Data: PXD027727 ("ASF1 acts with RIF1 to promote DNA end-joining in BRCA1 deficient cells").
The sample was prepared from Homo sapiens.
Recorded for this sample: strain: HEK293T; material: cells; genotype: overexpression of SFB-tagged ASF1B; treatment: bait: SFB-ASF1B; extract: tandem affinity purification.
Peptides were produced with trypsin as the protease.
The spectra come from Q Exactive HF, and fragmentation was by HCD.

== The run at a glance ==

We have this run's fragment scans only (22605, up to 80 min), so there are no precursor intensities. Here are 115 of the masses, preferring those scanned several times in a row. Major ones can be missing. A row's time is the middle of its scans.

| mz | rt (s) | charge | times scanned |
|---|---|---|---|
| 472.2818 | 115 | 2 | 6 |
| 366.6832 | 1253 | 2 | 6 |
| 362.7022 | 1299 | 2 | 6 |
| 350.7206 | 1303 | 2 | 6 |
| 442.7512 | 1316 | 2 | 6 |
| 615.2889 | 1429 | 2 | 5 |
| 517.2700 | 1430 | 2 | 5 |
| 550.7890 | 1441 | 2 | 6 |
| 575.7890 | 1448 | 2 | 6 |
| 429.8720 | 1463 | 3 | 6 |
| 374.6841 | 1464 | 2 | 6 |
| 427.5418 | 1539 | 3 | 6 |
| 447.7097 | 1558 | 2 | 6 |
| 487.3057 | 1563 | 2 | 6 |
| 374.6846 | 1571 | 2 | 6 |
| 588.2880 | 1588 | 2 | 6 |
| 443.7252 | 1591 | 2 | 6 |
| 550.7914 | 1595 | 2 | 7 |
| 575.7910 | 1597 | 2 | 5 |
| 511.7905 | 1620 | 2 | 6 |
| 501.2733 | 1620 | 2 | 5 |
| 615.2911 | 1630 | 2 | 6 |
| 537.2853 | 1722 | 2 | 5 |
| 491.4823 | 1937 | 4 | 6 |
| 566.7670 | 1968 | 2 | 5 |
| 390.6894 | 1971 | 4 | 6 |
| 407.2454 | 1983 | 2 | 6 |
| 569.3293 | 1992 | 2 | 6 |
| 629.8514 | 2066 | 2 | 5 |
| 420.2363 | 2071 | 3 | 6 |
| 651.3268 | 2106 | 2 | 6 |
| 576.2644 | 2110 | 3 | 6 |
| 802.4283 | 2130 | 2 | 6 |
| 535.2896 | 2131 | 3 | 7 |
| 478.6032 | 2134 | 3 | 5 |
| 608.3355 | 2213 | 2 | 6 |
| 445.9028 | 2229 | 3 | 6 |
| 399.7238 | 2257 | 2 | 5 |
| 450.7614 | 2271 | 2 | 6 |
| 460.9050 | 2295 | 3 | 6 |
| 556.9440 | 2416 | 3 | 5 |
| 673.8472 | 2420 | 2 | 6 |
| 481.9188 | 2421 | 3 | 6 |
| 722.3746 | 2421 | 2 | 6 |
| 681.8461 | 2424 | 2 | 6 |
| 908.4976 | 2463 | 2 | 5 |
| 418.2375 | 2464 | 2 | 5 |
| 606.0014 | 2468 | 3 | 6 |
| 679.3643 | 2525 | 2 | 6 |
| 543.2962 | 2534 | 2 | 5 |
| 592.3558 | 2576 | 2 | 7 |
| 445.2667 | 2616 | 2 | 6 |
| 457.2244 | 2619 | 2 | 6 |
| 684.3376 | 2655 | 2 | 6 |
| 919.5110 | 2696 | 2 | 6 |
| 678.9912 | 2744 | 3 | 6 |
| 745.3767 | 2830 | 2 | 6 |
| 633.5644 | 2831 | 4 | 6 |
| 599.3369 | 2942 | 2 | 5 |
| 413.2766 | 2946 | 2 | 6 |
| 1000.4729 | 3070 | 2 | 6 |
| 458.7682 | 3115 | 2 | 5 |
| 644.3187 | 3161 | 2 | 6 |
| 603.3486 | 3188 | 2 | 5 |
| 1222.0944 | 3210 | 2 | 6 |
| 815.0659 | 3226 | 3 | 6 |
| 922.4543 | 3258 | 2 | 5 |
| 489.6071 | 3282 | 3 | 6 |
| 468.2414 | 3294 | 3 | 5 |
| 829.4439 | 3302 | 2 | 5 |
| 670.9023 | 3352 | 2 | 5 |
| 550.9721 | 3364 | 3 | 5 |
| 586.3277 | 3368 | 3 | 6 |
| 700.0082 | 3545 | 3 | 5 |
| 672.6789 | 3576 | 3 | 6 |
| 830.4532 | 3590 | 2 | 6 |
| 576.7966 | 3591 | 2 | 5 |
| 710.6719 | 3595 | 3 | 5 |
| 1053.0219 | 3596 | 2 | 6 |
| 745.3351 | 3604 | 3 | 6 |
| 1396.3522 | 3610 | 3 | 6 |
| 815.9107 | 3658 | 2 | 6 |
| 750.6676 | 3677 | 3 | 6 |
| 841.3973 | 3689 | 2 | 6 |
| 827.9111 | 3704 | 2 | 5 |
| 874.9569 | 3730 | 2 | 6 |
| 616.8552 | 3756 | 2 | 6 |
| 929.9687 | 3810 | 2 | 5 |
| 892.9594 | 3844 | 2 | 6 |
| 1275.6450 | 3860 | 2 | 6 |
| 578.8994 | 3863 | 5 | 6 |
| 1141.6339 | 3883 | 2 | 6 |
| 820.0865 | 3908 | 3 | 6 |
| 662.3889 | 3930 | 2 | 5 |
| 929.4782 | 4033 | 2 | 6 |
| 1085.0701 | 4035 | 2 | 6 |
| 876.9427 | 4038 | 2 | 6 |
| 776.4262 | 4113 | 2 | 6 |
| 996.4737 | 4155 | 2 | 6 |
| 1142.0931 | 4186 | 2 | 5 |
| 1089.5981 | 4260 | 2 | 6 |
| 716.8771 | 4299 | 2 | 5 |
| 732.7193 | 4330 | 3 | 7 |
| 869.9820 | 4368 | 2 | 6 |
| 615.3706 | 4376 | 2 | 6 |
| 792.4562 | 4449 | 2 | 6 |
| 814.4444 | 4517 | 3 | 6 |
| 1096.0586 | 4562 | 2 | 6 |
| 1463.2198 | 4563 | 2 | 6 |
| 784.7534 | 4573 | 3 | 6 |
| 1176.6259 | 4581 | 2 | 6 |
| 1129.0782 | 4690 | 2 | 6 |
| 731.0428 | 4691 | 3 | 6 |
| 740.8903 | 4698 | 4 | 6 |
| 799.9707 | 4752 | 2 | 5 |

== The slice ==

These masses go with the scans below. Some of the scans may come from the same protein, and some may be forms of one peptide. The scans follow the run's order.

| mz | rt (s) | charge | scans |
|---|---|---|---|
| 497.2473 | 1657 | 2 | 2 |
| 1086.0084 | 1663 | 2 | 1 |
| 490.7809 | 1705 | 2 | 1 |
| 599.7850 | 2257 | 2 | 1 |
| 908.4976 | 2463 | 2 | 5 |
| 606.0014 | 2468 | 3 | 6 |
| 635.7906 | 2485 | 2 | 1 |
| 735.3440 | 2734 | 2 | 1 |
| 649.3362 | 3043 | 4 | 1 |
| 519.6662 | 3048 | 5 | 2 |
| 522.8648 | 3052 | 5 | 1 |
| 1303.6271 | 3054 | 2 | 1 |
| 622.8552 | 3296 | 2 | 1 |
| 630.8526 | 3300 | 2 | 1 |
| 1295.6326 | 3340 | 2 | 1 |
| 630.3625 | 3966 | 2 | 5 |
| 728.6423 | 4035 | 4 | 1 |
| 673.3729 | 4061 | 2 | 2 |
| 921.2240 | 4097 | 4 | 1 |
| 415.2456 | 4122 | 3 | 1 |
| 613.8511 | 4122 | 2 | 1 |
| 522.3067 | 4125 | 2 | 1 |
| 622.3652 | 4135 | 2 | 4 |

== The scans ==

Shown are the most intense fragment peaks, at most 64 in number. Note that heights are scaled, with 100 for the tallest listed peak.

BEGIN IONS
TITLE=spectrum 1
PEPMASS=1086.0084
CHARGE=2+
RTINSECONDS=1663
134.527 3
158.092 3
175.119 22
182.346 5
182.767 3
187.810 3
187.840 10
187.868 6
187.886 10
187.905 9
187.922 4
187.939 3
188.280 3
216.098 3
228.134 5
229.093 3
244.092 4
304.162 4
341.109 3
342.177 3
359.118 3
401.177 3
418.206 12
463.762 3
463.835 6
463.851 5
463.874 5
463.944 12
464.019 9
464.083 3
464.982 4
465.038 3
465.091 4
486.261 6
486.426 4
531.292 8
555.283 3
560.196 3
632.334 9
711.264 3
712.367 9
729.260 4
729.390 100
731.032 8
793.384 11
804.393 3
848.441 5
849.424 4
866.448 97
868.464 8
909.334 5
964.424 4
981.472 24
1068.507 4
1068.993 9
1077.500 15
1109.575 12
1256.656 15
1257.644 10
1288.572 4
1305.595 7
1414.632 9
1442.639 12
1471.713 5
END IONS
Match: INNEDNSQFKDHPTLNER
Reliability: 99%
Protein: Serine/threonine-protein kinase tousled-like 1 (TLK1, Q9UKI8)
Fragment annotation:
y1	175.12
y2	304.16
y3	418.21
y4	531.29
y5	632.33
y6	729.39
y7	866.45
y8	981.47
y9	1109.58
y9++	555.28
y10	1256.66
y12	1471.71
y13++	793.38
b2	228.13
b3	342.18
b11	1305.60
b12	1442.64
y1-NH3	158.09
y3-NH3	401.18
y6-NH3	712.37
y7-H2O	848.44
y7-NH3	849.42
a12	1414.63
parent-NH3++	1077.50
int. SQ	216.10
int. NN	229.09
int. NE	244.09
int. NED-H2O	341.11
int. NED	359.12

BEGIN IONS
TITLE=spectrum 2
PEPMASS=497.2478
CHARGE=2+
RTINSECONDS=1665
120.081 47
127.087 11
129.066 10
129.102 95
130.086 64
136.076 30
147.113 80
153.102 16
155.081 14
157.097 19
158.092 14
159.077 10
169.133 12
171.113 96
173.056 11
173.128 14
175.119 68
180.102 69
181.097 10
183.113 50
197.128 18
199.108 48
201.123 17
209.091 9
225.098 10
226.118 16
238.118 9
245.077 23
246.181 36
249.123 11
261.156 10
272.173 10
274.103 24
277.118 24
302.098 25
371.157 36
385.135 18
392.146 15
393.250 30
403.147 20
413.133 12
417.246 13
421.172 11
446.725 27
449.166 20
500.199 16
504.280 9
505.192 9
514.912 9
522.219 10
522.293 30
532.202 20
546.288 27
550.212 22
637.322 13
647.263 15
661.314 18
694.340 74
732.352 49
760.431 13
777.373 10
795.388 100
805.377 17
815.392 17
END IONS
Match: TPTGDEFVK
Reliability: 99%
Protein: DNA polymerase delta catalytic subunit (POLD1, P28340)
Fragment annotation:
y1	147.11
y2	246.18
y3	393.25
y4	522.29
y5	637.32
y6	694.34
y7	795.39
y8++	446.73
b2	199.11
y1-H2O	129.10
y1-NH3	130.09
y4-H2O	504.28
y7-H2O	777.37
b2-H2O	181.10
a2	171.11
int. TGD	274.10
int. GDE	302.10
int. PTGD	371.16
int. DEF	392.15
int. TGDE	403.15
int. GDEF	449.17
int. PTGDE	500.20
int. PTGDEF	647.26
Imm-F	120.08

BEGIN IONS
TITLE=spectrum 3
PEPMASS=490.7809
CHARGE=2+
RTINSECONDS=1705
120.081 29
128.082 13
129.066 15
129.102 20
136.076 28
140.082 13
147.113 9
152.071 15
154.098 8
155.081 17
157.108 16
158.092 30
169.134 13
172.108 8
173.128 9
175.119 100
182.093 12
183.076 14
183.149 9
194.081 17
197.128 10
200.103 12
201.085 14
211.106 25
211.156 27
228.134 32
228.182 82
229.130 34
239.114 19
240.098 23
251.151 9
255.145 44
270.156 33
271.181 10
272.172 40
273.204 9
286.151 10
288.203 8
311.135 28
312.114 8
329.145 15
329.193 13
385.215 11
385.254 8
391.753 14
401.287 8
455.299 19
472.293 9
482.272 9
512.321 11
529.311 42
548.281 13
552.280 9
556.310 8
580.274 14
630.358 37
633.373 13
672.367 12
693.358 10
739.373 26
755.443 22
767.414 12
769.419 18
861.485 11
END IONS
Match: EAHIELLR
Reliability: 90%
Protein: Ethanolamine-phosphate phospho-lyase (ETNPPL, Q8TBG4)
Fragment annotation:
y1	175.12
y2	288.20
y3	401.29
b2	201.09
b5	580.27
b6	693.36
y1-H2O	157.11
y1-NH3	158.09
y4-H2O	512.32
b2-H2O	183.08
a5	552.28
parent-NH3++	482.27

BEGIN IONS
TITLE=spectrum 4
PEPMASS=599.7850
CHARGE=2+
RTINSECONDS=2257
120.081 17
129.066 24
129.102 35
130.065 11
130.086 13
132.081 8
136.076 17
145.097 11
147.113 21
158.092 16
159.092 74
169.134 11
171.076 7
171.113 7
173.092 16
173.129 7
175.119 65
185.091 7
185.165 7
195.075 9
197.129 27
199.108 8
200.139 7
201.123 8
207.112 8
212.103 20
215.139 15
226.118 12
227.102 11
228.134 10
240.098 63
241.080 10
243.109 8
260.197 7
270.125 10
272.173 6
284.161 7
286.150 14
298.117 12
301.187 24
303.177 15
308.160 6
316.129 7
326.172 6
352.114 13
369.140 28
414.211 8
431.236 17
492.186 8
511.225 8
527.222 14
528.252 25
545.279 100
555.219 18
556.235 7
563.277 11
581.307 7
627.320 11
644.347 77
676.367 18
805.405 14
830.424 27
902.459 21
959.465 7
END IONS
Match: [Gln->pyro-Glu]-QQEWVNQQR
Reliability: 99%
Protein: Serine/threonine-protein kinase tousled-like 1 (TLK1, Q9UKI8)
Fragment annotation:
y1	175.12
y2	303.18
y3	431.24
y4	545.28
y5	644.35
y6	830.42
y7	959.47
b2	240.10
b3	369.14
b4	555.22
y1-NH3	158.09
y2-NH3	286.15
y3-NH3	414.21
y4-NH3	528.25
y5-NH3	627.32
b3-NH3	352.11
a2	212.10
a4	527.22
int. NQ	243.11
int. EW-H2O	298.12
int. EW	316.13
Imm-W	159.09

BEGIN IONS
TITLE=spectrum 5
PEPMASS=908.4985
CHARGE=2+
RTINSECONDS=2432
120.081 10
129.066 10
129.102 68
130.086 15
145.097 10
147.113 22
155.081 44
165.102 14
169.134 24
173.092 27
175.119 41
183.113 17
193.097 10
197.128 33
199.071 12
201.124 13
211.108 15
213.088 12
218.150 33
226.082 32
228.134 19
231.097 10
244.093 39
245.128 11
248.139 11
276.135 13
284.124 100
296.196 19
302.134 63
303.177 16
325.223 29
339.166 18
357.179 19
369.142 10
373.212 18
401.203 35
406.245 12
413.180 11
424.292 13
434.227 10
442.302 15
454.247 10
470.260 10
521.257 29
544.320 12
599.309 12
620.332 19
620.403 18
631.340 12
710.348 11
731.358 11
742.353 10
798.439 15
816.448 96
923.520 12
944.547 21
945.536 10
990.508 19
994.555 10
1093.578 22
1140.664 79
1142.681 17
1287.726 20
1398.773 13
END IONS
Match: ATEVQFPVKPVVSSEAK
Reliability: 99%
Protein: Serine/threonine-protein kinase tousled-like 1 (TLK1, Q9UKI8)
Fragment annotation:
y1	147.11
y2	218.15
y4	434.23
y5	521.26
y8	816.45
y9	944.55
y11	1140.66
y12	1287.73
b2	173.09
b3	302.13
b4	401.20
y1-H2O	129.10
y1-NH3	130.09
y2-NH3	201.12
y8-H2O	798.44
y13-NH3	1398.77
b2-H2O	155.08
b3-H2O	284.12
a2	145.10
int. PV-CO	169.13
int. PV	197.13
int. TE-H2O	213.09
int. VQ	228.13
int. TE	231.10
int. FP	245.13
int. QF-CO	248.14
int. QF	276.14
int. PVV	296.20
int. PVK	325.22
int. EVQ-H2O	339.17
int. EVQ	357.18
int. VKPV	424.29
int. PVVSS	470.26
Imm-F	120.08

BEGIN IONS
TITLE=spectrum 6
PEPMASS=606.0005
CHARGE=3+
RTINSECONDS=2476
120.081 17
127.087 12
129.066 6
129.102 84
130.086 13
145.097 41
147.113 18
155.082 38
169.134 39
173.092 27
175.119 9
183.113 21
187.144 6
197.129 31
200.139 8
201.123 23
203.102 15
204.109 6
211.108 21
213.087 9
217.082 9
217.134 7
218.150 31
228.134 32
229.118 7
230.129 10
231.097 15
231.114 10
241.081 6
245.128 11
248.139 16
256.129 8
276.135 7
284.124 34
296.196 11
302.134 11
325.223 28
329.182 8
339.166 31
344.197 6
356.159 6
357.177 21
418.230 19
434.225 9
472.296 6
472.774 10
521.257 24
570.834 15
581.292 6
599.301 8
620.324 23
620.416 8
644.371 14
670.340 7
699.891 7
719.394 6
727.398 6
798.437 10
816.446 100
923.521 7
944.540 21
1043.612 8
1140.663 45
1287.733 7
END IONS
Same neutral mass as scan 5, at another charge. Recurring here: that scan's y1, y2, y4, y5, y8, y9, y11 and y12.
Match: ATEVQFPVKPVVSSEAK
Reliability: 99%
Protein: Serine/threonine-protein kinase tousled-like 1 (TLK1, Q9UKI8)
Fragment annotation:
y1	147.11
y2	218.15
y4	434.23
y5	521.26
y6	620.32
y7	719.39
y8	816.45
y9	944.54
y9++	472.77
y10	1043.61
y11	1140.66
y11++	570.83
y12	1287.73
y12++	644.37
b2	173.09
b3	302.13
y1-H2O	129.10
y1-NH3	130.09
y2-H2O	200.14
y2-NH3	201.12
y3-H2O	329.18
y8-H2O	798.44
y13-NH3++	699.89
b2-H2O	155.08
b3-H2O	284.12
a2	145.10
int. PV-CO	169.13
int. PV	197.13
int. TE-CO	203.10
int. EV-H2O	211.11
int. TE-H2O	213.09
int. SE	217.08
int. FP-CO	217.13
int. VQ	228.13
int. EV	229.12
int. TE	231.10
int. FP	245.13
int. QF-CO	248.14
int. QF	276.14
int. PVV	296.20
int. PVK	325.22
int. EVQ-H2O	339.17
int. FPV	344.20
int. EVQ	357.18
int. PVVSSE	599.30
int. PVKPVV	620.42
Imm-F	120.08

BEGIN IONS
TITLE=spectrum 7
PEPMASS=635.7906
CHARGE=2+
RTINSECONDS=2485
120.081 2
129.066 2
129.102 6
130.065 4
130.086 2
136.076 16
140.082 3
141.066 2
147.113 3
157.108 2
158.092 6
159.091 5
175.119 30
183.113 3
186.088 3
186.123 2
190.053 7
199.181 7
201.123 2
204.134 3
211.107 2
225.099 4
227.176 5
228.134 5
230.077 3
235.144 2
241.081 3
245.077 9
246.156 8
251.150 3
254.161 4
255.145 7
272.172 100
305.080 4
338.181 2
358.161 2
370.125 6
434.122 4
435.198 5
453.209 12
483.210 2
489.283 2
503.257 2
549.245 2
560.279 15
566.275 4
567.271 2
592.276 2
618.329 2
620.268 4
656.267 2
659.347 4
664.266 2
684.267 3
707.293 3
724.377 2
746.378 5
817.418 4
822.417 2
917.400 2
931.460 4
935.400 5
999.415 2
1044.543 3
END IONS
Match: [Acetyl]-M[Oxidation]DELHSLDPR
Reliability: 99%
Protein: Serine/threonine-protein kinase tousled-like 1 (TLK1, Q9UKI8)
Fragment annotation:
y1	175.12
y2	272.17
y6	724.38
b1	190.05
b2	305.08
b3	434.12
b5	684.27
b8	999.42
y1-H2O	157.11
y1-NH3	158.09
y2-H2O	254.16
y2-NH3	255.15
b2-CH4SO	241.08
b3-CH4SO	370.13
b4-CH4SO	483.21
b5-CH4SO	620.27
a5	656.27
int. SL-H2O	183.11
int. SL	201.12
int. HS	225.10
int. DE	245.08
int. LH	251.15
int. LHS	338.18
int. DEL	358.16
int. HSLD	453.21
Probably co-isolated: ILLNAGAEINSR, 2+, precursor 635.86. Ions: b2 227.18, y7 746.38, y8 817.42, y9 931.46, y10 1044.54

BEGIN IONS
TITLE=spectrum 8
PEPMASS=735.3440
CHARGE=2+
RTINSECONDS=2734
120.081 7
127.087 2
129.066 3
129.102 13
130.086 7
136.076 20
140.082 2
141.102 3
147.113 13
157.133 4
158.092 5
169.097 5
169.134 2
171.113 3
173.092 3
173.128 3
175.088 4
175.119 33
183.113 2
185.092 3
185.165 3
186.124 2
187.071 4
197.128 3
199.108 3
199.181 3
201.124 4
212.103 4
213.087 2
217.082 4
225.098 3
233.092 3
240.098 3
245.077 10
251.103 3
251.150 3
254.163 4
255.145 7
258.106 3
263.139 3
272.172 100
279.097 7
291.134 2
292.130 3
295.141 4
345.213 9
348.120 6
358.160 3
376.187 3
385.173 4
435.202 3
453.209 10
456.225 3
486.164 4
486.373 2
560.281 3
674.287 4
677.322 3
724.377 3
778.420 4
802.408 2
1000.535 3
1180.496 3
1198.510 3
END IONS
Against scan 7, this peptide measures about 199.11 Da heavier. Shared peaks include that scan's y1, y2 and y6. Moved by the same mass: that scan's b8 to 1198.51 (b11 here).
Match: EGAMDELHSLDPR
Reliability: 90%
Protein: Serine/threonine-protein kinase tousled-like 1 (TLK1, Q9UKI8)
Fragment annotation:
y1	175.12
y2	272.17
y6	724.38
b2	187.07
b3	258.11
b11	1198.51
y1-NH3	158.09
y2-H2O	254.16
y2-NH3	255.15
b3-H2O	240.10
b5-H2O	486.16
b11-H2O	1180.50
int. GA	129.07
int. SL-CO	173.13
int. SL-H2O	183.11
int. DP-CO	185.09
int. SL	201.12
int. DP	213.09
int. DE-CO	217.08
int. HS	225.10
int. DE	245.08
int. LH	251.15
int. DEL	358.16
int. HSLD	453.21

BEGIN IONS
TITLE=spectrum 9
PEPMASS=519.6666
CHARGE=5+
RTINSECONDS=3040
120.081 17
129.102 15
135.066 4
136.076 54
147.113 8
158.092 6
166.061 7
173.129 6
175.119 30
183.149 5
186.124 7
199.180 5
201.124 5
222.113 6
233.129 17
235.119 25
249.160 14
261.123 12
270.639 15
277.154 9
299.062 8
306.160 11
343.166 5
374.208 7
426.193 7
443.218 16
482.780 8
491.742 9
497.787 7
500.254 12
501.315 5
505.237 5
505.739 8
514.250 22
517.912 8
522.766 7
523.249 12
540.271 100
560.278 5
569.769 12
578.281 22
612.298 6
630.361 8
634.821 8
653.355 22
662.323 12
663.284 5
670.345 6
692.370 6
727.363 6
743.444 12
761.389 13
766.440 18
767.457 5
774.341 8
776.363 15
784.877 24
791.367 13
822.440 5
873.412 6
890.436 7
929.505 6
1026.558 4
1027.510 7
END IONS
Match: KEDRFDVHQLANDPYLLPHMR
Reliability: 99%
Protein: Serine/threonine-protein kinase tousled-like 1 (TLK1, Q9UKI8)
Fragment annotation:
y1	175.12
y2	306.16
y3	443.22
y3++	222.11
y4	540.27
y4++	270.64
y5	653.36
y6	766.44
y7	929.51
y8	1026.56
b6	791.37
b7	890.44
b8++	514.25
b8+++	343.17
b9++	578.28
b10++	634.82
b11++	670.35
b12++	727.36
b13++	784.88
y1-NH3	158.09
y3-NH3	426.19
y4-NH3	523.25
b6-NH3	774.34
b7-NH3	873.41
b8-NH3++	505.74
b9-NH3++	569.77
b13-NH3++	776.36
int. PY-CO	233.13
int. PH	235.12
int. YL-CO	249.16
int. PY	261.12
int. YL	277.15
int. PYL	374.21
Imm-F	120.08
Imm-Y	136.08

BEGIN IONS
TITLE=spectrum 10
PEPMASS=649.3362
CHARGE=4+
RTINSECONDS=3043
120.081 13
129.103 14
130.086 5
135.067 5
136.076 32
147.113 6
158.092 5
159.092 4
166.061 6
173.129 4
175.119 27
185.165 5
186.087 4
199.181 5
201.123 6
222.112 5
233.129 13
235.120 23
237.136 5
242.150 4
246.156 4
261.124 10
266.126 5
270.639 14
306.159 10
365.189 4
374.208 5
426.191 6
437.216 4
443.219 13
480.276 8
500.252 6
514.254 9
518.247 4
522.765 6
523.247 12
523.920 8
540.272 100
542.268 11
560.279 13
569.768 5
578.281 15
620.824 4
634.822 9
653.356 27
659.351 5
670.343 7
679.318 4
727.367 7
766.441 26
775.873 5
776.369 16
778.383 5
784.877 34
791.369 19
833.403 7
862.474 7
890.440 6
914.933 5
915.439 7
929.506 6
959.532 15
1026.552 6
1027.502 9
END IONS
The same neutral mass as scan 9, in a different charge state and at about the same time. The peaks in common include that scan's y3, y3++, y4, y4++, y5, y6, y7 and y8.
Match: KEDRFDVHQLANDPYLLPHMR
Reliability: 90%
Protein: Serine/threonine-protein kinase tousled-like 1 (TLK1, Q9UKI8)
Fragment annotation:
y1	175.12
y2	306.16
y3	443.22
y3++	222.11
y4	540.27
y4++	270.64
y5	653.36
y6	766.44
y7	929.51
y8	1026.55
b6	791.37
b7	890.44
b8	1027.50
b8++	514.25
b9++	578.28
b10++	634.82
b11++	670.34
b12++	727.37
b13++	784.88
b14++	833.40
b15++	914.93
y1-NH3	158.09
y3-NH3	426.19
y4-NH3	523.25
b9-NH3++	569.77
b13-H2O++	775.87
b13-NH3++	776.37
int. AN	186.09
int. PY-CO	233.13
int. PH	235.12
int. VH	237.14
int. QL	242.15
int. PY	261.12
int. HQ	266.13
int. PYL	374.21
Imm-F	120.08
Imm-Y	136.08
b15++ iso1	915.44

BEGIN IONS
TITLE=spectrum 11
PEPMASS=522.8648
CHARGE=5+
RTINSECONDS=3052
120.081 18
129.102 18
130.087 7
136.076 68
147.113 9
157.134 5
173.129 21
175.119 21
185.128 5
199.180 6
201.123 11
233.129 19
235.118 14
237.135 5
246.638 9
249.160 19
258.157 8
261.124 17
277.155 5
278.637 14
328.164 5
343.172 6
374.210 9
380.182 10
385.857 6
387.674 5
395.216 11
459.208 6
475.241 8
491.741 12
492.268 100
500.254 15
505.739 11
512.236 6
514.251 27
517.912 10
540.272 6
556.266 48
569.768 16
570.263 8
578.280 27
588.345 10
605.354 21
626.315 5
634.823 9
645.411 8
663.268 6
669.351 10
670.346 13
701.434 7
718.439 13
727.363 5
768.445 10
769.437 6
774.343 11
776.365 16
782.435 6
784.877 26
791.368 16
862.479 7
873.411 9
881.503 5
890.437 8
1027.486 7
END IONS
Compared with scan 10, this peptide measures about 15.97 Da heavier. Shared peaks include that scan's b7, b8++, b9++, b10++, b11++, b12++, b13++ and y1.
Match: KEDRFDVHQLANDPYLLPHM[Oxidation]R
Reliability: 99%
Protein: Serine/threonine-protein kinase tousled-like 1 (TLK1, Q9UKI8)
Fragment annotation:
y1	175.12
y4	556.27
y4++	278.64
y5	669.35
y6	782.44
b6	791.37
b7	890.44
b8++	514.25
b8+++	343.17
b9++	578.28
b9+++	385.86
b10++	634.82
b11++	670.35
b12++	727.36
b13++	784.88
y2-CH4SO	258.16
y3-CH4SO	395.22
y4-CH4SO	492.27
y4-CH4SO++	246.64
y5-CH4SO	605.35
y6-CH4SO	718.44
y7-CH4SO	881.50
b6-NH3	774.34
b6-NH3++	387.67
b7-NH3	873.41
b8-NH3++	505.74
b9-NH3++	569.77
b10-NH3++	626.32
b13-NH3++	776.37
int. LA-CO	157.13
int. LA	185.13
int. PY-CO	233.13
int. PH	235.12
int. VH	237.14
int. YL-CO	249.16
int. PY	261.12
int. YL	277.16
int. PYL	374.21
Imm-F	120.08
Imm-Y	136.08

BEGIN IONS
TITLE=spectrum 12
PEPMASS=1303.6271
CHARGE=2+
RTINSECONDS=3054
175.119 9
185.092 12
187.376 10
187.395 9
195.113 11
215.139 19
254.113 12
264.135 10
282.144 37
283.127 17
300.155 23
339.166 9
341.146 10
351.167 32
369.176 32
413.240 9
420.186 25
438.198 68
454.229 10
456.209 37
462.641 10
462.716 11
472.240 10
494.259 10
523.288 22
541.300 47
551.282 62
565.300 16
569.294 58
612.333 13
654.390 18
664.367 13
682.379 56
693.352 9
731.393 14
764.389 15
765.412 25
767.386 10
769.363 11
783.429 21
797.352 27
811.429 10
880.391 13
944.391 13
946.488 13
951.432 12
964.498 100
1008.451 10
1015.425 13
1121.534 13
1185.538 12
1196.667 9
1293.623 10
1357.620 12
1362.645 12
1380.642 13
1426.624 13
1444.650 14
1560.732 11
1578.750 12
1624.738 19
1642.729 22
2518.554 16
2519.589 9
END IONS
Match: SNSSGNLHM[Oxidation]AGLTASPTPPSSSIITY
Reliability: 90%
Protein: Serine/threonine-protein kinase tousled-like 1 (TLK1, Q9UKI8)
Fragment annotation:
y2	283.13
y9	964.50
b8	797.35
b9	944.39
b10	1015.43
b12	1185.54
b14	1357.62
b15	1444.65
b17	1642.73
y9-H2O	946.49
b9-CH4SO	880.39
b10-CH4SO	951.43
b11-CH4SO	1008.45
b12-CH4SO	1121.53
b14-CH4SO	1293.62
b15-CH4SO	1380.64
b15-H2O	1426.62
b17-CH4SO	1578.75
b17-H2O	1624.74
a8	769.36
int. PPS-H2O	264.14
int. PPS	282.14
int. PPSS	369.18
int. PPSSS	456.21
int. PSSSI	472.24
int. PPSSSI	569.29

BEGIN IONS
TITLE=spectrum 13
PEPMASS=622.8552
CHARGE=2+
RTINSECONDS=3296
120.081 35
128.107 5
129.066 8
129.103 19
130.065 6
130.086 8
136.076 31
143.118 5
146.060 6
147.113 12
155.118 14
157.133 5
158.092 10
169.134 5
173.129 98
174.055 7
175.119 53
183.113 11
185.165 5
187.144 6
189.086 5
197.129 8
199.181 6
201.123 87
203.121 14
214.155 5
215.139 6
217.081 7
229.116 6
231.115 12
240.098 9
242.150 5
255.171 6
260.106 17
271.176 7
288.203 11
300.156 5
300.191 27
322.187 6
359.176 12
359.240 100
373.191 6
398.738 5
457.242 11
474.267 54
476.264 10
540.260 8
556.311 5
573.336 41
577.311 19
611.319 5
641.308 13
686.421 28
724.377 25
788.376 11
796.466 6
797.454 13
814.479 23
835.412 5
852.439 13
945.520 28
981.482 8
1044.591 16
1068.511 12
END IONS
Match: SIVMQIVN[Deamidated]ALR
Reliability: 99%
Protein: Serine/threonine-protein kinase tousled-like 1 (TLK1, Q9UKI8)
Fragment annotation:
y1	175.12
y2	288.20
y3	359.24
y4	474.27
y5	573.34
y6	686.42
y7	814.48
y8	945.52
y9	1044.59
b2	201.12
b3	300.19
y1-NH3	158.09
y2-NH3	271.18
y4-NH3	457.24
y5-NH3	556.31
y7-NH3	797.45
b2-H2O	183.11
a2	173.13
int. VM-CO	203.12
int. QI-CO	214.16
int. VM	231.12
int. QI	242.15
int. MQ	260.11
int. N[Deamidated]AL	300.16
int. VMQ	359.18
int. MQI	373.19

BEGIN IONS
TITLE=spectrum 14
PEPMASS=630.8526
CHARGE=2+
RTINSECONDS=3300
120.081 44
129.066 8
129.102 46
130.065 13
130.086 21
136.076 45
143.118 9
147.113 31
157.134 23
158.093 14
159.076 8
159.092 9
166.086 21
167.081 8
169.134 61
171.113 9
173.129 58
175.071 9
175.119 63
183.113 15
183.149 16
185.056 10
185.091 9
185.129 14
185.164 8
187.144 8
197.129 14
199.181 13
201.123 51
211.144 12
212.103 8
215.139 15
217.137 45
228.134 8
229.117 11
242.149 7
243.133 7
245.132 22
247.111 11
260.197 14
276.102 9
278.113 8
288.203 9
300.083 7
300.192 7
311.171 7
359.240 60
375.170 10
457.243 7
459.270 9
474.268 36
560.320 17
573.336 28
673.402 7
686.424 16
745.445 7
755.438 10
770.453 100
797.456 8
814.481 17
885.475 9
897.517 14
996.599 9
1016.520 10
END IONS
Relative to scan 13, this peptide measures about 15.99 Da heavier. The peaks in common include scan 13's b3, y1, y2, y3, y4, y5, y6 and y7.
Match: SIVM[Oxidation]QIVN[Deamidated]ALR
Reliability: 99%
Protein: Serine/threonine-protein kinase tousled-like 1 (TLK1, Q9UKI8)
Fragment annotation:
y1	175.12
y2	288.20
y3	359.24
y4	474.27
y5	573.34
y6	686.42
y7	814.48
b2	201.12
b3	300.19
y1-NH3	158.09
y4-NH3	457.24
y7-NH3	797.46
y8-CH4SO	897.52
b2-H2O	183.11
a2	173.13
int. VM[Oxidation]Q	375.17

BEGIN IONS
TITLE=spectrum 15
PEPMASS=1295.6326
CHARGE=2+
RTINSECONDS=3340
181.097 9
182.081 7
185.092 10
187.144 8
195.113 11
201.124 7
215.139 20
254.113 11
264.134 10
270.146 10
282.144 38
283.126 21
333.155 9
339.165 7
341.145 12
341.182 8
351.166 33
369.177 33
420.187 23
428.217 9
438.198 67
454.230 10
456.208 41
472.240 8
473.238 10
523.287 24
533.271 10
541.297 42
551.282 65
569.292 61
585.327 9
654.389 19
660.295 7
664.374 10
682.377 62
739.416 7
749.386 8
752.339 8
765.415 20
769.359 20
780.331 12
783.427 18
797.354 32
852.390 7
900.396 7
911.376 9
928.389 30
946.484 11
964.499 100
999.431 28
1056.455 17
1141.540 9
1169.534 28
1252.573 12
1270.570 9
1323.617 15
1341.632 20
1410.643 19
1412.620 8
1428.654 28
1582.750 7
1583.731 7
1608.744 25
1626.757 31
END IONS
Compared with scan 12, the neutral mass is about 15.99 Da lighter. Shared peaks include scan 12's b8, y2 and y9. Moved by the same mass: that scan's b9 to 928.39, b10 to 999.43, b12 to 1169.53, b14 to 1341.63, b15 to 1428.65.
Match: SNSSGNLHMAGLTASPTPPSSSIITY
Reliability: 90%
Protein: Serine/threonine-protein kinase tousled-like 1 (TLK1, Q9UKI8)
Fragment annotation:
y1	182.08
y2	283.13
y9	964.50
b7	660.30
b8	797.35
b9	928.39
b10	999.43
b11	1056.46
b12	1169.53
b14	1341.63
b15	1428.65
b17	1626.76
y9-H2O	946.48
b8-NH3	780.33
b9-NH3	911.38
b13-H2O	1252.57
b14-H2O	1323.62
b15-H2O	1410.64
b17-H2O	1608.74
a8	769.36
a9	900.40
a12	1141.54
int. PPS-H2O	264.13
int. PPS	282.14
int. PPSS	369.18
int. PPSSS	456.21
int. PSSSI	472.24
int. PPSSSI	569.29
int. PSSSII	585.33

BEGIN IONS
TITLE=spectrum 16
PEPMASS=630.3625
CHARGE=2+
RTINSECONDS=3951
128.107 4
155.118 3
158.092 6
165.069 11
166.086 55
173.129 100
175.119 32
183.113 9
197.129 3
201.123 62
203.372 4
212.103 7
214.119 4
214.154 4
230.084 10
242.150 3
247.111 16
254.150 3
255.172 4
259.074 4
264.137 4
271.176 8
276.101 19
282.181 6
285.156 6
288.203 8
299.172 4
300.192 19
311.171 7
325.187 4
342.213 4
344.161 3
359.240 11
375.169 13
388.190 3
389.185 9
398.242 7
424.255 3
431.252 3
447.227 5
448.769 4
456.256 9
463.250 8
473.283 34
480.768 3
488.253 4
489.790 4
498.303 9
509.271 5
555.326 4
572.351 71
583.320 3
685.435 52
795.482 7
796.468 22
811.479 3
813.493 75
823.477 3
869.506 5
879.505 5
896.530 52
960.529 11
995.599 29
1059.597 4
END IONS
Relative to scan 14, this peptide measures about 0.98 Da lighter. Recurring here: scan 14's b2, b3, y1, y2 and y3. Moved by the same mass: scan 14's y4 to 473.28, y5 to 572.35, y6 to 685.44, y7 to 813.49.
Match: SIVM[Oxidation]QIVNALR
Reliability: 99%
Protein: Serine/threonine-protein kinase tousled-like 1 (TLK1, Q9UKI8)
Fragment annotation:
y1	175.12
y2	288.20
y3	359.24
y4	473.28
y5	572.35
y6	685.44
y7	813.49
y8	960.53
y8++	480.77
y9	1059.60
b2	201.12
b3	300.19
b4	447.23
y1-NH3	158.09
y2-NH3	271.18
y3-NH3	342.21
y4-NH3	456.26
y5-NH3	555.33
y7-NH3	796.47
y8-CH4SO	896.53
y8-CH4SO++	448.77
y9-CH4SO	995.60
b2-H2O	183.11
b3-H2O	282.18
a2	173.13
int. VN	214.12
int. QI-CO	214.15
int. QI	242.15
int. VM[Oxidation]	247.11
int. M[Oxidation]Q	276.10
int. VNA	285.16
int. NAL	299.17
int. VM[Oxidation]Q	375.17
int. M[Oxidation]QI	389.19
int. IVNA	398.24
int. IVM[Oxidation]Q	488.25

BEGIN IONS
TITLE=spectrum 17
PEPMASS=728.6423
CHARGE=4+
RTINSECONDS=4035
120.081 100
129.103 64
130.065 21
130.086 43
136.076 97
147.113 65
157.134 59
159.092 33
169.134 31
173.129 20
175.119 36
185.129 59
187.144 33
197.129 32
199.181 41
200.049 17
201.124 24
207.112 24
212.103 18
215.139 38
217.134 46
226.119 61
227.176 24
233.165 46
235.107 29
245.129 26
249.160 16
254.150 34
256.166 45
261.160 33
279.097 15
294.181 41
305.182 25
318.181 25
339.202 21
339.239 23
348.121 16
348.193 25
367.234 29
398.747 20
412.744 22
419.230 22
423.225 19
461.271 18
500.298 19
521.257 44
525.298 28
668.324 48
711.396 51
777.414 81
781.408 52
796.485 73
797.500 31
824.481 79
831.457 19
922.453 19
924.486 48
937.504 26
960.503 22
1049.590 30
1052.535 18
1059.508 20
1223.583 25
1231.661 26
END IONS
Match: PFVRPNLPQLLTLAEYHEQEEIFK
Reliability: 90%
Protein: Serine/threonine-protein kinase tousled-like 1 (TLK1, Q9UKI8)
Fragment annotation:
y1	147.11
y2	294.18
y7	922.45
y8	1059.51
b2	245.13
b4	500.30
b6	711.40
b7	824.48
b7++	412.74
b8++	461.27
b9	1049.59
b9++	525.30
y1-H2O	129.10
y1-NH3	130.09
y8-H2O++	521.26
a2	217.13
a7	796.49
int. LPQ	339.20
Imm-F	120.08
Imm-Y	136.08

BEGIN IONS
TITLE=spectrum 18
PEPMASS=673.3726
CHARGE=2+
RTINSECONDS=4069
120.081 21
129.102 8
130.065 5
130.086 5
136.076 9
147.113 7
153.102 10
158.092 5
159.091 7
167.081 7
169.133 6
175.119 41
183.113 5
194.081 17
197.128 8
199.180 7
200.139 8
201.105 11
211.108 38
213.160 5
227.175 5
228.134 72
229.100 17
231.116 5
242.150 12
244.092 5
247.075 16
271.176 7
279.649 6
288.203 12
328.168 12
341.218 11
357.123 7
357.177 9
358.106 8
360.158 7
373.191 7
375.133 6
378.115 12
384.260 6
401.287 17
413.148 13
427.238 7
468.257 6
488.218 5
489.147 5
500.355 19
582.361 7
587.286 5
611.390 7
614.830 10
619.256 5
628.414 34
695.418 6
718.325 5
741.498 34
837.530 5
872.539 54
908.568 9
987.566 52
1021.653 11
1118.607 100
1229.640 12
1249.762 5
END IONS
Match: VQMDMLQVLLR
Reliability: 99%
Protein: DNA polymerase delta catalytic subunit (POLD1, P28340)
Fragment annotation:
y1	175.12
y2	288.20
y3	401.29
y4	500.36
y5	628.41
y6	741.50
y7	872.54
y8	987.57
y9	1118.61
b2	228.13
b6	718.33
y1-NH3	158.09
y2-NH3	271.18
y3-NH3	384.26
y5-NH3	611.39
y10-NH3	1229.64
y10-H2O++	614.83
b2-NH3	211.11
a2	200.14
int. LL-CO	199.18
int. VL	213.16
int. LL	227.18
int. LQ	242.15
int. MD	247.08
int. LQV	341.22
int. DML	360.16
int. MLQ	373.19
int. QMD	375.13
int. MDM	378.12
int. DMLQ	488.22
Probably co-isolated: VPMVVLQDILAVRPPQIK, 3+, precursor 672.74. Ions: y1 147.11, b2 197.13, b3 328.17, b4 427.24, y5 582.36, y7 837.53, y8 908.57, y9 1021.65, y11 1249.76

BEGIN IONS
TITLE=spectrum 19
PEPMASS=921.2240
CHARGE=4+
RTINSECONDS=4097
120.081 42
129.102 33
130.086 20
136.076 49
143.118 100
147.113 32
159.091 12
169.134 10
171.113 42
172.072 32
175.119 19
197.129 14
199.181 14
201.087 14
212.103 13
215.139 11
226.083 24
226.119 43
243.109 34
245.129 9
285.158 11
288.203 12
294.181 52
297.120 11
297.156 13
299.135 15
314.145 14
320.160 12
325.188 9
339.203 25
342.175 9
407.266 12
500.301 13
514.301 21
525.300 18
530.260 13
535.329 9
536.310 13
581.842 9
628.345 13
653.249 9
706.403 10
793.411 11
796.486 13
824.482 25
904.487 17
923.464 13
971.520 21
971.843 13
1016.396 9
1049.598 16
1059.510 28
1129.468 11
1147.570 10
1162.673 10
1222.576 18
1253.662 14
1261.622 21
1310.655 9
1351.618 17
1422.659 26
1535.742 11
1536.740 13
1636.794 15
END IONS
Against scan 17, the neutral mass is about 770.33 Da heavier. Recurring here: that scan's y1, y2 and y8.
Match: AVNGAENDPFVRPNLPQLLTLAEYHEQEEIFK
Reliability: 90%
Protein: Serine/threonine-protein kinase tousled-like 1 (TLK1, Q9UKI8)
Fragment annotation:
y1	147.11
y2	294.18
y3	407.27
y4	536.31
y6	793.41
y8	1059.51
y8++	530.26
y9	1222.58
y10	1351.62
y11	1422.66
y12	1535.74
y13	1636.79
b2	171.11
b3	285.16
b4	342.18
y1-H2O	129.10
y1-NH3	130.09
y15-NH3++	923.46
a2	143.12
int. NG	172.07
int. LT-H2O	197.13
int. AE	201.09
int. PN	212.10
int. LT	215.14
int. PQ	226.12
int. NGA	243.11
int. PF	245.13
int. PNL	325.19
int. LPQ	339.20
int. PFVR	500.30
Imm-F	120.08
Imm-Y	136.08
y12 iso1	1536.74

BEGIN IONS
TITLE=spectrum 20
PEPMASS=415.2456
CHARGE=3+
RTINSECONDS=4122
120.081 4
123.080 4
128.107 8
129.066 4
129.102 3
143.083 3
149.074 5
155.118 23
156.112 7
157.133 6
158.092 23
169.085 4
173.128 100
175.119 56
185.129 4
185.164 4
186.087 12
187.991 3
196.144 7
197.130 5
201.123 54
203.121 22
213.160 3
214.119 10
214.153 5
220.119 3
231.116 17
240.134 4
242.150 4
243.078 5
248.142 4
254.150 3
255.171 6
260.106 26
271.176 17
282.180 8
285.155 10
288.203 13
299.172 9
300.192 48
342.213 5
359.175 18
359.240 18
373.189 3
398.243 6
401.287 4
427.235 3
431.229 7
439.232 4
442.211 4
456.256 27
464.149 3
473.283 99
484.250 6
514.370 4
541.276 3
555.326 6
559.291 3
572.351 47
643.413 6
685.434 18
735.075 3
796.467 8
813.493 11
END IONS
Relative to scan 13, this peptide measures about 0.98 Da lighter. Recurring here: that scan's b2, b3, y1, y2 and y3. Shifted by that mass: scan 13's y4 to 473.28, y5 to 572.35, y6 to 685.43, y7 to 813.49.
Match: SIVMQIVNALR
Reliability: 99%
Protein: Serine/threonine-protein kinase tousled-like 1 (TLK1, Q9UKI8)
Fragment annotation:
y1	175.12
y2	288.20
y3	359.24
y4	473.28
y5	572.35
y6	685.43
y7	813.49
b2	201.12
b3	300.19
b4	431.23
b5	559.29
y1-NH3	158.09
y2-NH3	271.18
y3-NH3	342.21
y4-NH3	456.26
y5-NH3	555.33
y7-NH3	796.47
b3-H2O	282.18
b5-H2O	541.28
a2	173.13
int. AL-CO	157.13
int. AL	185.13
int. IV-CO	185.16
int. NA	186.09
int. VM-CO	203.12
int. IV	213.16
int. VN	214.12
int. QI-CO	214.15
int. VM	231.12
int. QI	242.15
int. MQ	260.11
int. VNA	285.16
int. NAL	299.17
int. VMQ	359.18
int. MQI	373.19

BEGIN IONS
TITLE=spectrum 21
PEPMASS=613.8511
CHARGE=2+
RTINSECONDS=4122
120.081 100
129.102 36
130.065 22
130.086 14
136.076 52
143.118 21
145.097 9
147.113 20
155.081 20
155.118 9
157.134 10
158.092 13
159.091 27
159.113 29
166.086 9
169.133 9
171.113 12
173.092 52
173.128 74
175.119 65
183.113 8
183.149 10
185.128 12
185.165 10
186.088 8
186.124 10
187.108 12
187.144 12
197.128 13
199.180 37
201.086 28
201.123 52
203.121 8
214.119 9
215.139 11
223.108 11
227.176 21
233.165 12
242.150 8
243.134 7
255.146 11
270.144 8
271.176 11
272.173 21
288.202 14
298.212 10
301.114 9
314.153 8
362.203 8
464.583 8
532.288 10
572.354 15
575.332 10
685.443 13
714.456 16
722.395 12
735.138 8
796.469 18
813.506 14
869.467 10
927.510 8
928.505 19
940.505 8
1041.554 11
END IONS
Match: SIVMQ[Ammonia-loss]IVNALR
Reliability: 40%
Close rivals: none of these, 60%
Protein: Serine/threonine-protein kinase tousled-like 1 (TLK1, Q9UKI8), if the peptide is right
Fragment annotation:
y1	175.12
y2	288.20
y5	572.35
y6	685.44
y7	796.47
y8	927.51
b2	201.12
y1-NH3	158.09
y2-NH3	271.18
b2-H2O	183.11
a2	173.13

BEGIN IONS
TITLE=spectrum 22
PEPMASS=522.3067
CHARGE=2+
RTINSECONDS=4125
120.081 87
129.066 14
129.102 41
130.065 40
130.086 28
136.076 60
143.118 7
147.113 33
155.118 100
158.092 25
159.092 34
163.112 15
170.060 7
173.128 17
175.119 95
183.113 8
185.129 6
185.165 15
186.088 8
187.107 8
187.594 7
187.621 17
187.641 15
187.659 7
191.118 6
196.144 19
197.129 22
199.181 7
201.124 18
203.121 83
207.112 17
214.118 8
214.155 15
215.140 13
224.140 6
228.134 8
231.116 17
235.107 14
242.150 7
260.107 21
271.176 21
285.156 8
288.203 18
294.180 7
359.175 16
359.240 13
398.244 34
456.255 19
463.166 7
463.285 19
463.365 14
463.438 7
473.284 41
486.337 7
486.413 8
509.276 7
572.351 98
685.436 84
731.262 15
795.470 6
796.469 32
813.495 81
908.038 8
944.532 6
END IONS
Compared with scan 20, this peptide measures about 200.12 Da lighter. Shared peaks include that scan's y1, y2, y3, y4, y5, y6 and y7. Moved by the same mass: scan 20's b4 to 231.12 (b2 here), b5 to 359.18 (b3 here).
Match: VMQIVNALR
Reliability: 99%
Protein: Serine/threonine-protein kinase tousled-like 1 (TLK1, Q9UKI8)
Fragment annotation:
y1	175.12
y2	288.20
y3	359.24
y4	473.28
y5	572.35
y6	685.44
y7	813.50
y8	944.53
b2	231.12
b3	359.18
y1-NH3	158.09
y2-NH3	271.18
y4-NH3	456.26
y7-NH3	796.47
a2	203.12
int. AL	185.13
int. NA	186.09
int. VN	214.12
int. QI-CO	214.16
int. QI	242.15
int. MQ	260.11
int. VNA	285.16

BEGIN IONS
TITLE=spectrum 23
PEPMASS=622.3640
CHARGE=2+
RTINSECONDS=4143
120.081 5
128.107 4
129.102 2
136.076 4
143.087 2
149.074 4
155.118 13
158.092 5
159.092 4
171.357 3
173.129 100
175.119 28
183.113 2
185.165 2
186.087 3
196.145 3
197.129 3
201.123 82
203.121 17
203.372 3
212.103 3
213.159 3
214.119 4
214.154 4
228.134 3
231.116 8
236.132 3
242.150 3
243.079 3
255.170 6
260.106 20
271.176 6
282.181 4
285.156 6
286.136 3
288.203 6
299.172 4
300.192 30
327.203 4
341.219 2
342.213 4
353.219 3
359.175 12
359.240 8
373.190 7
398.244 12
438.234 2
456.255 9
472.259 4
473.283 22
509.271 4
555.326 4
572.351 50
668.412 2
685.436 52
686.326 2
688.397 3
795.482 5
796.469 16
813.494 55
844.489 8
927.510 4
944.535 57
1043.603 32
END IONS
Same neutral mass as scan 20, at another charge and at about the same time. The peaks in common include that scan's b3, y1, y2, y3, y4, y5, y6 and y7.
Match: SIVMQIVNALR
Reliability: 99%
Protein: Serine/threonine-protein kinase tousled-like 1 (TLK1, Q9UKI8)
Fragment annotation:
y1	175.12
y2	288.20
y3	359.24
y4	473.28
y5	572.35
y6	685.44
y7	813.49
y8	944.54
y9	1043.60
b2	201.12
b3	300.19
y1-NH3	158.09
y2-NH3	271.18
y3-NH3	342.21
y4-NH3	456.26
y5-NH3	555.33
y6-NH3	668.41
y7-NH3	796.47
y8-NH3	927.51
b2-H2O	183.11
b3-H2O	282.18
a2	173.13
int. IV-CO	185.17
int. NA	186.09
int. VM-CO	203.12
int. IV	213.16
int. VN	214.12
int. QI-CO	214.15
int. VM	231.12
int. QI	242.15
int. MQ	260.11
int. VNA	285.16
int. NAL	299.17
int. IVN	327.20
int. QIV	341.22
int. VMQ	359.18
int. MQI	373.19
int. IVMQ	472.26

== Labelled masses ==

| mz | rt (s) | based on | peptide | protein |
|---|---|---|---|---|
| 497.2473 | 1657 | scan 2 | TPTGDEFVK | POLD1 |
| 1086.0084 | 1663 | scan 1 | INNEDNSQFKDHPTLNER | TLK1 |
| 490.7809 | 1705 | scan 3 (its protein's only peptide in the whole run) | EAHIELLR | ETNPPL (rests on one peptide) |
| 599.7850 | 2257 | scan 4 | [Gln->pyro-Glu]-QQEWVNQQR | TLK1 |
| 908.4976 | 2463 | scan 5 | ATEVQFPVKPVVSSEAK | TLK1 |
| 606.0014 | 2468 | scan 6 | ATEVQFPVKPVVSSEAK | TLK1 |
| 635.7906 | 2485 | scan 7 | [Acetyl]-M[Oxidation]DELHSLDPR | TLK1 |
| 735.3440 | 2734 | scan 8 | EGAMDELHSLDPR | TLK1 |
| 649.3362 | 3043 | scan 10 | KEDRFDVHQLANDPYLLPHMR | TLK1 |
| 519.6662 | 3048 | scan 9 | KEDRFDVHQLANDPYLLPHMR | TLK1 |
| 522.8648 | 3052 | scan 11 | KEDRFDVHQLANDPYLLPHM[Oxidation]R | TLK1 |
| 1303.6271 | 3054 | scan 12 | SNSSGNLHM[Oxidation]AGLTASPTPPSSSIITY | TLK1 |
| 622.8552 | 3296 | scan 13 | SIVMQIVN[Deamidated]ALR | TLK1 |
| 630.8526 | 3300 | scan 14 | SIVM[Oxidation]QIVN[Deamidated]ALR | TLK1 |
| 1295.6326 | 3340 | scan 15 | SNSSGNLHMAGLTASPTPPSSSIITY | TLK1 |
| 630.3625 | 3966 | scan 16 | SIVM[Oxidation]QIVNALR | TLK1 |
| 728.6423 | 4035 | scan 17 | PFVRPNLPQLLTLAEYHEQEEIFK | TLK1 |
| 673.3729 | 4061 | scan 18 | VQMDMLQVLLR | POLD1 |
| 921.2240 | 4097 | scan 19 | AVNGAENDPFVRPNLPQLLTLAEYHEQEEIFK | TLK1 |
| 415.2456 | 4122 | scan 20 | SIVMQIVNALR | TLK1 |
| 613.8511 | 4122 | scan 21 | SIVMQ[Ammonia-loss]IVNALR (only a guess) | TLK1, if the peptide is right |
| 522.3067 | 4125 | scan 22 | VMQIVNALR | TLK1 |
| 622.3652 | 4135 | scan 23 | SIVMQIVNALR | TLK1 |

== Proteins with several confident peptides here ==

- Scans 1, 4, 5, 6, 7, 8, 9, 10, 11, 12, 13, 14, 15, 16, 17, 19, 20, 22 and 23: 11 peptides of Serine/threonine-protein kinase tousled-like 1 (TLK1, Q9UKI8). These scans cover residues 46-58, 328-336, 373-404, 438-455, 563-573, 692-708, 719-739 and 741-766 of its 766 residues. Scan 21 may belong here too.
- Scans 2 and 18: 2 peptides of DNA polymerase delta catalytic subunit (POLD1, P28340). These scans cover residues 455-465 and 640-648 of its 1107 residues.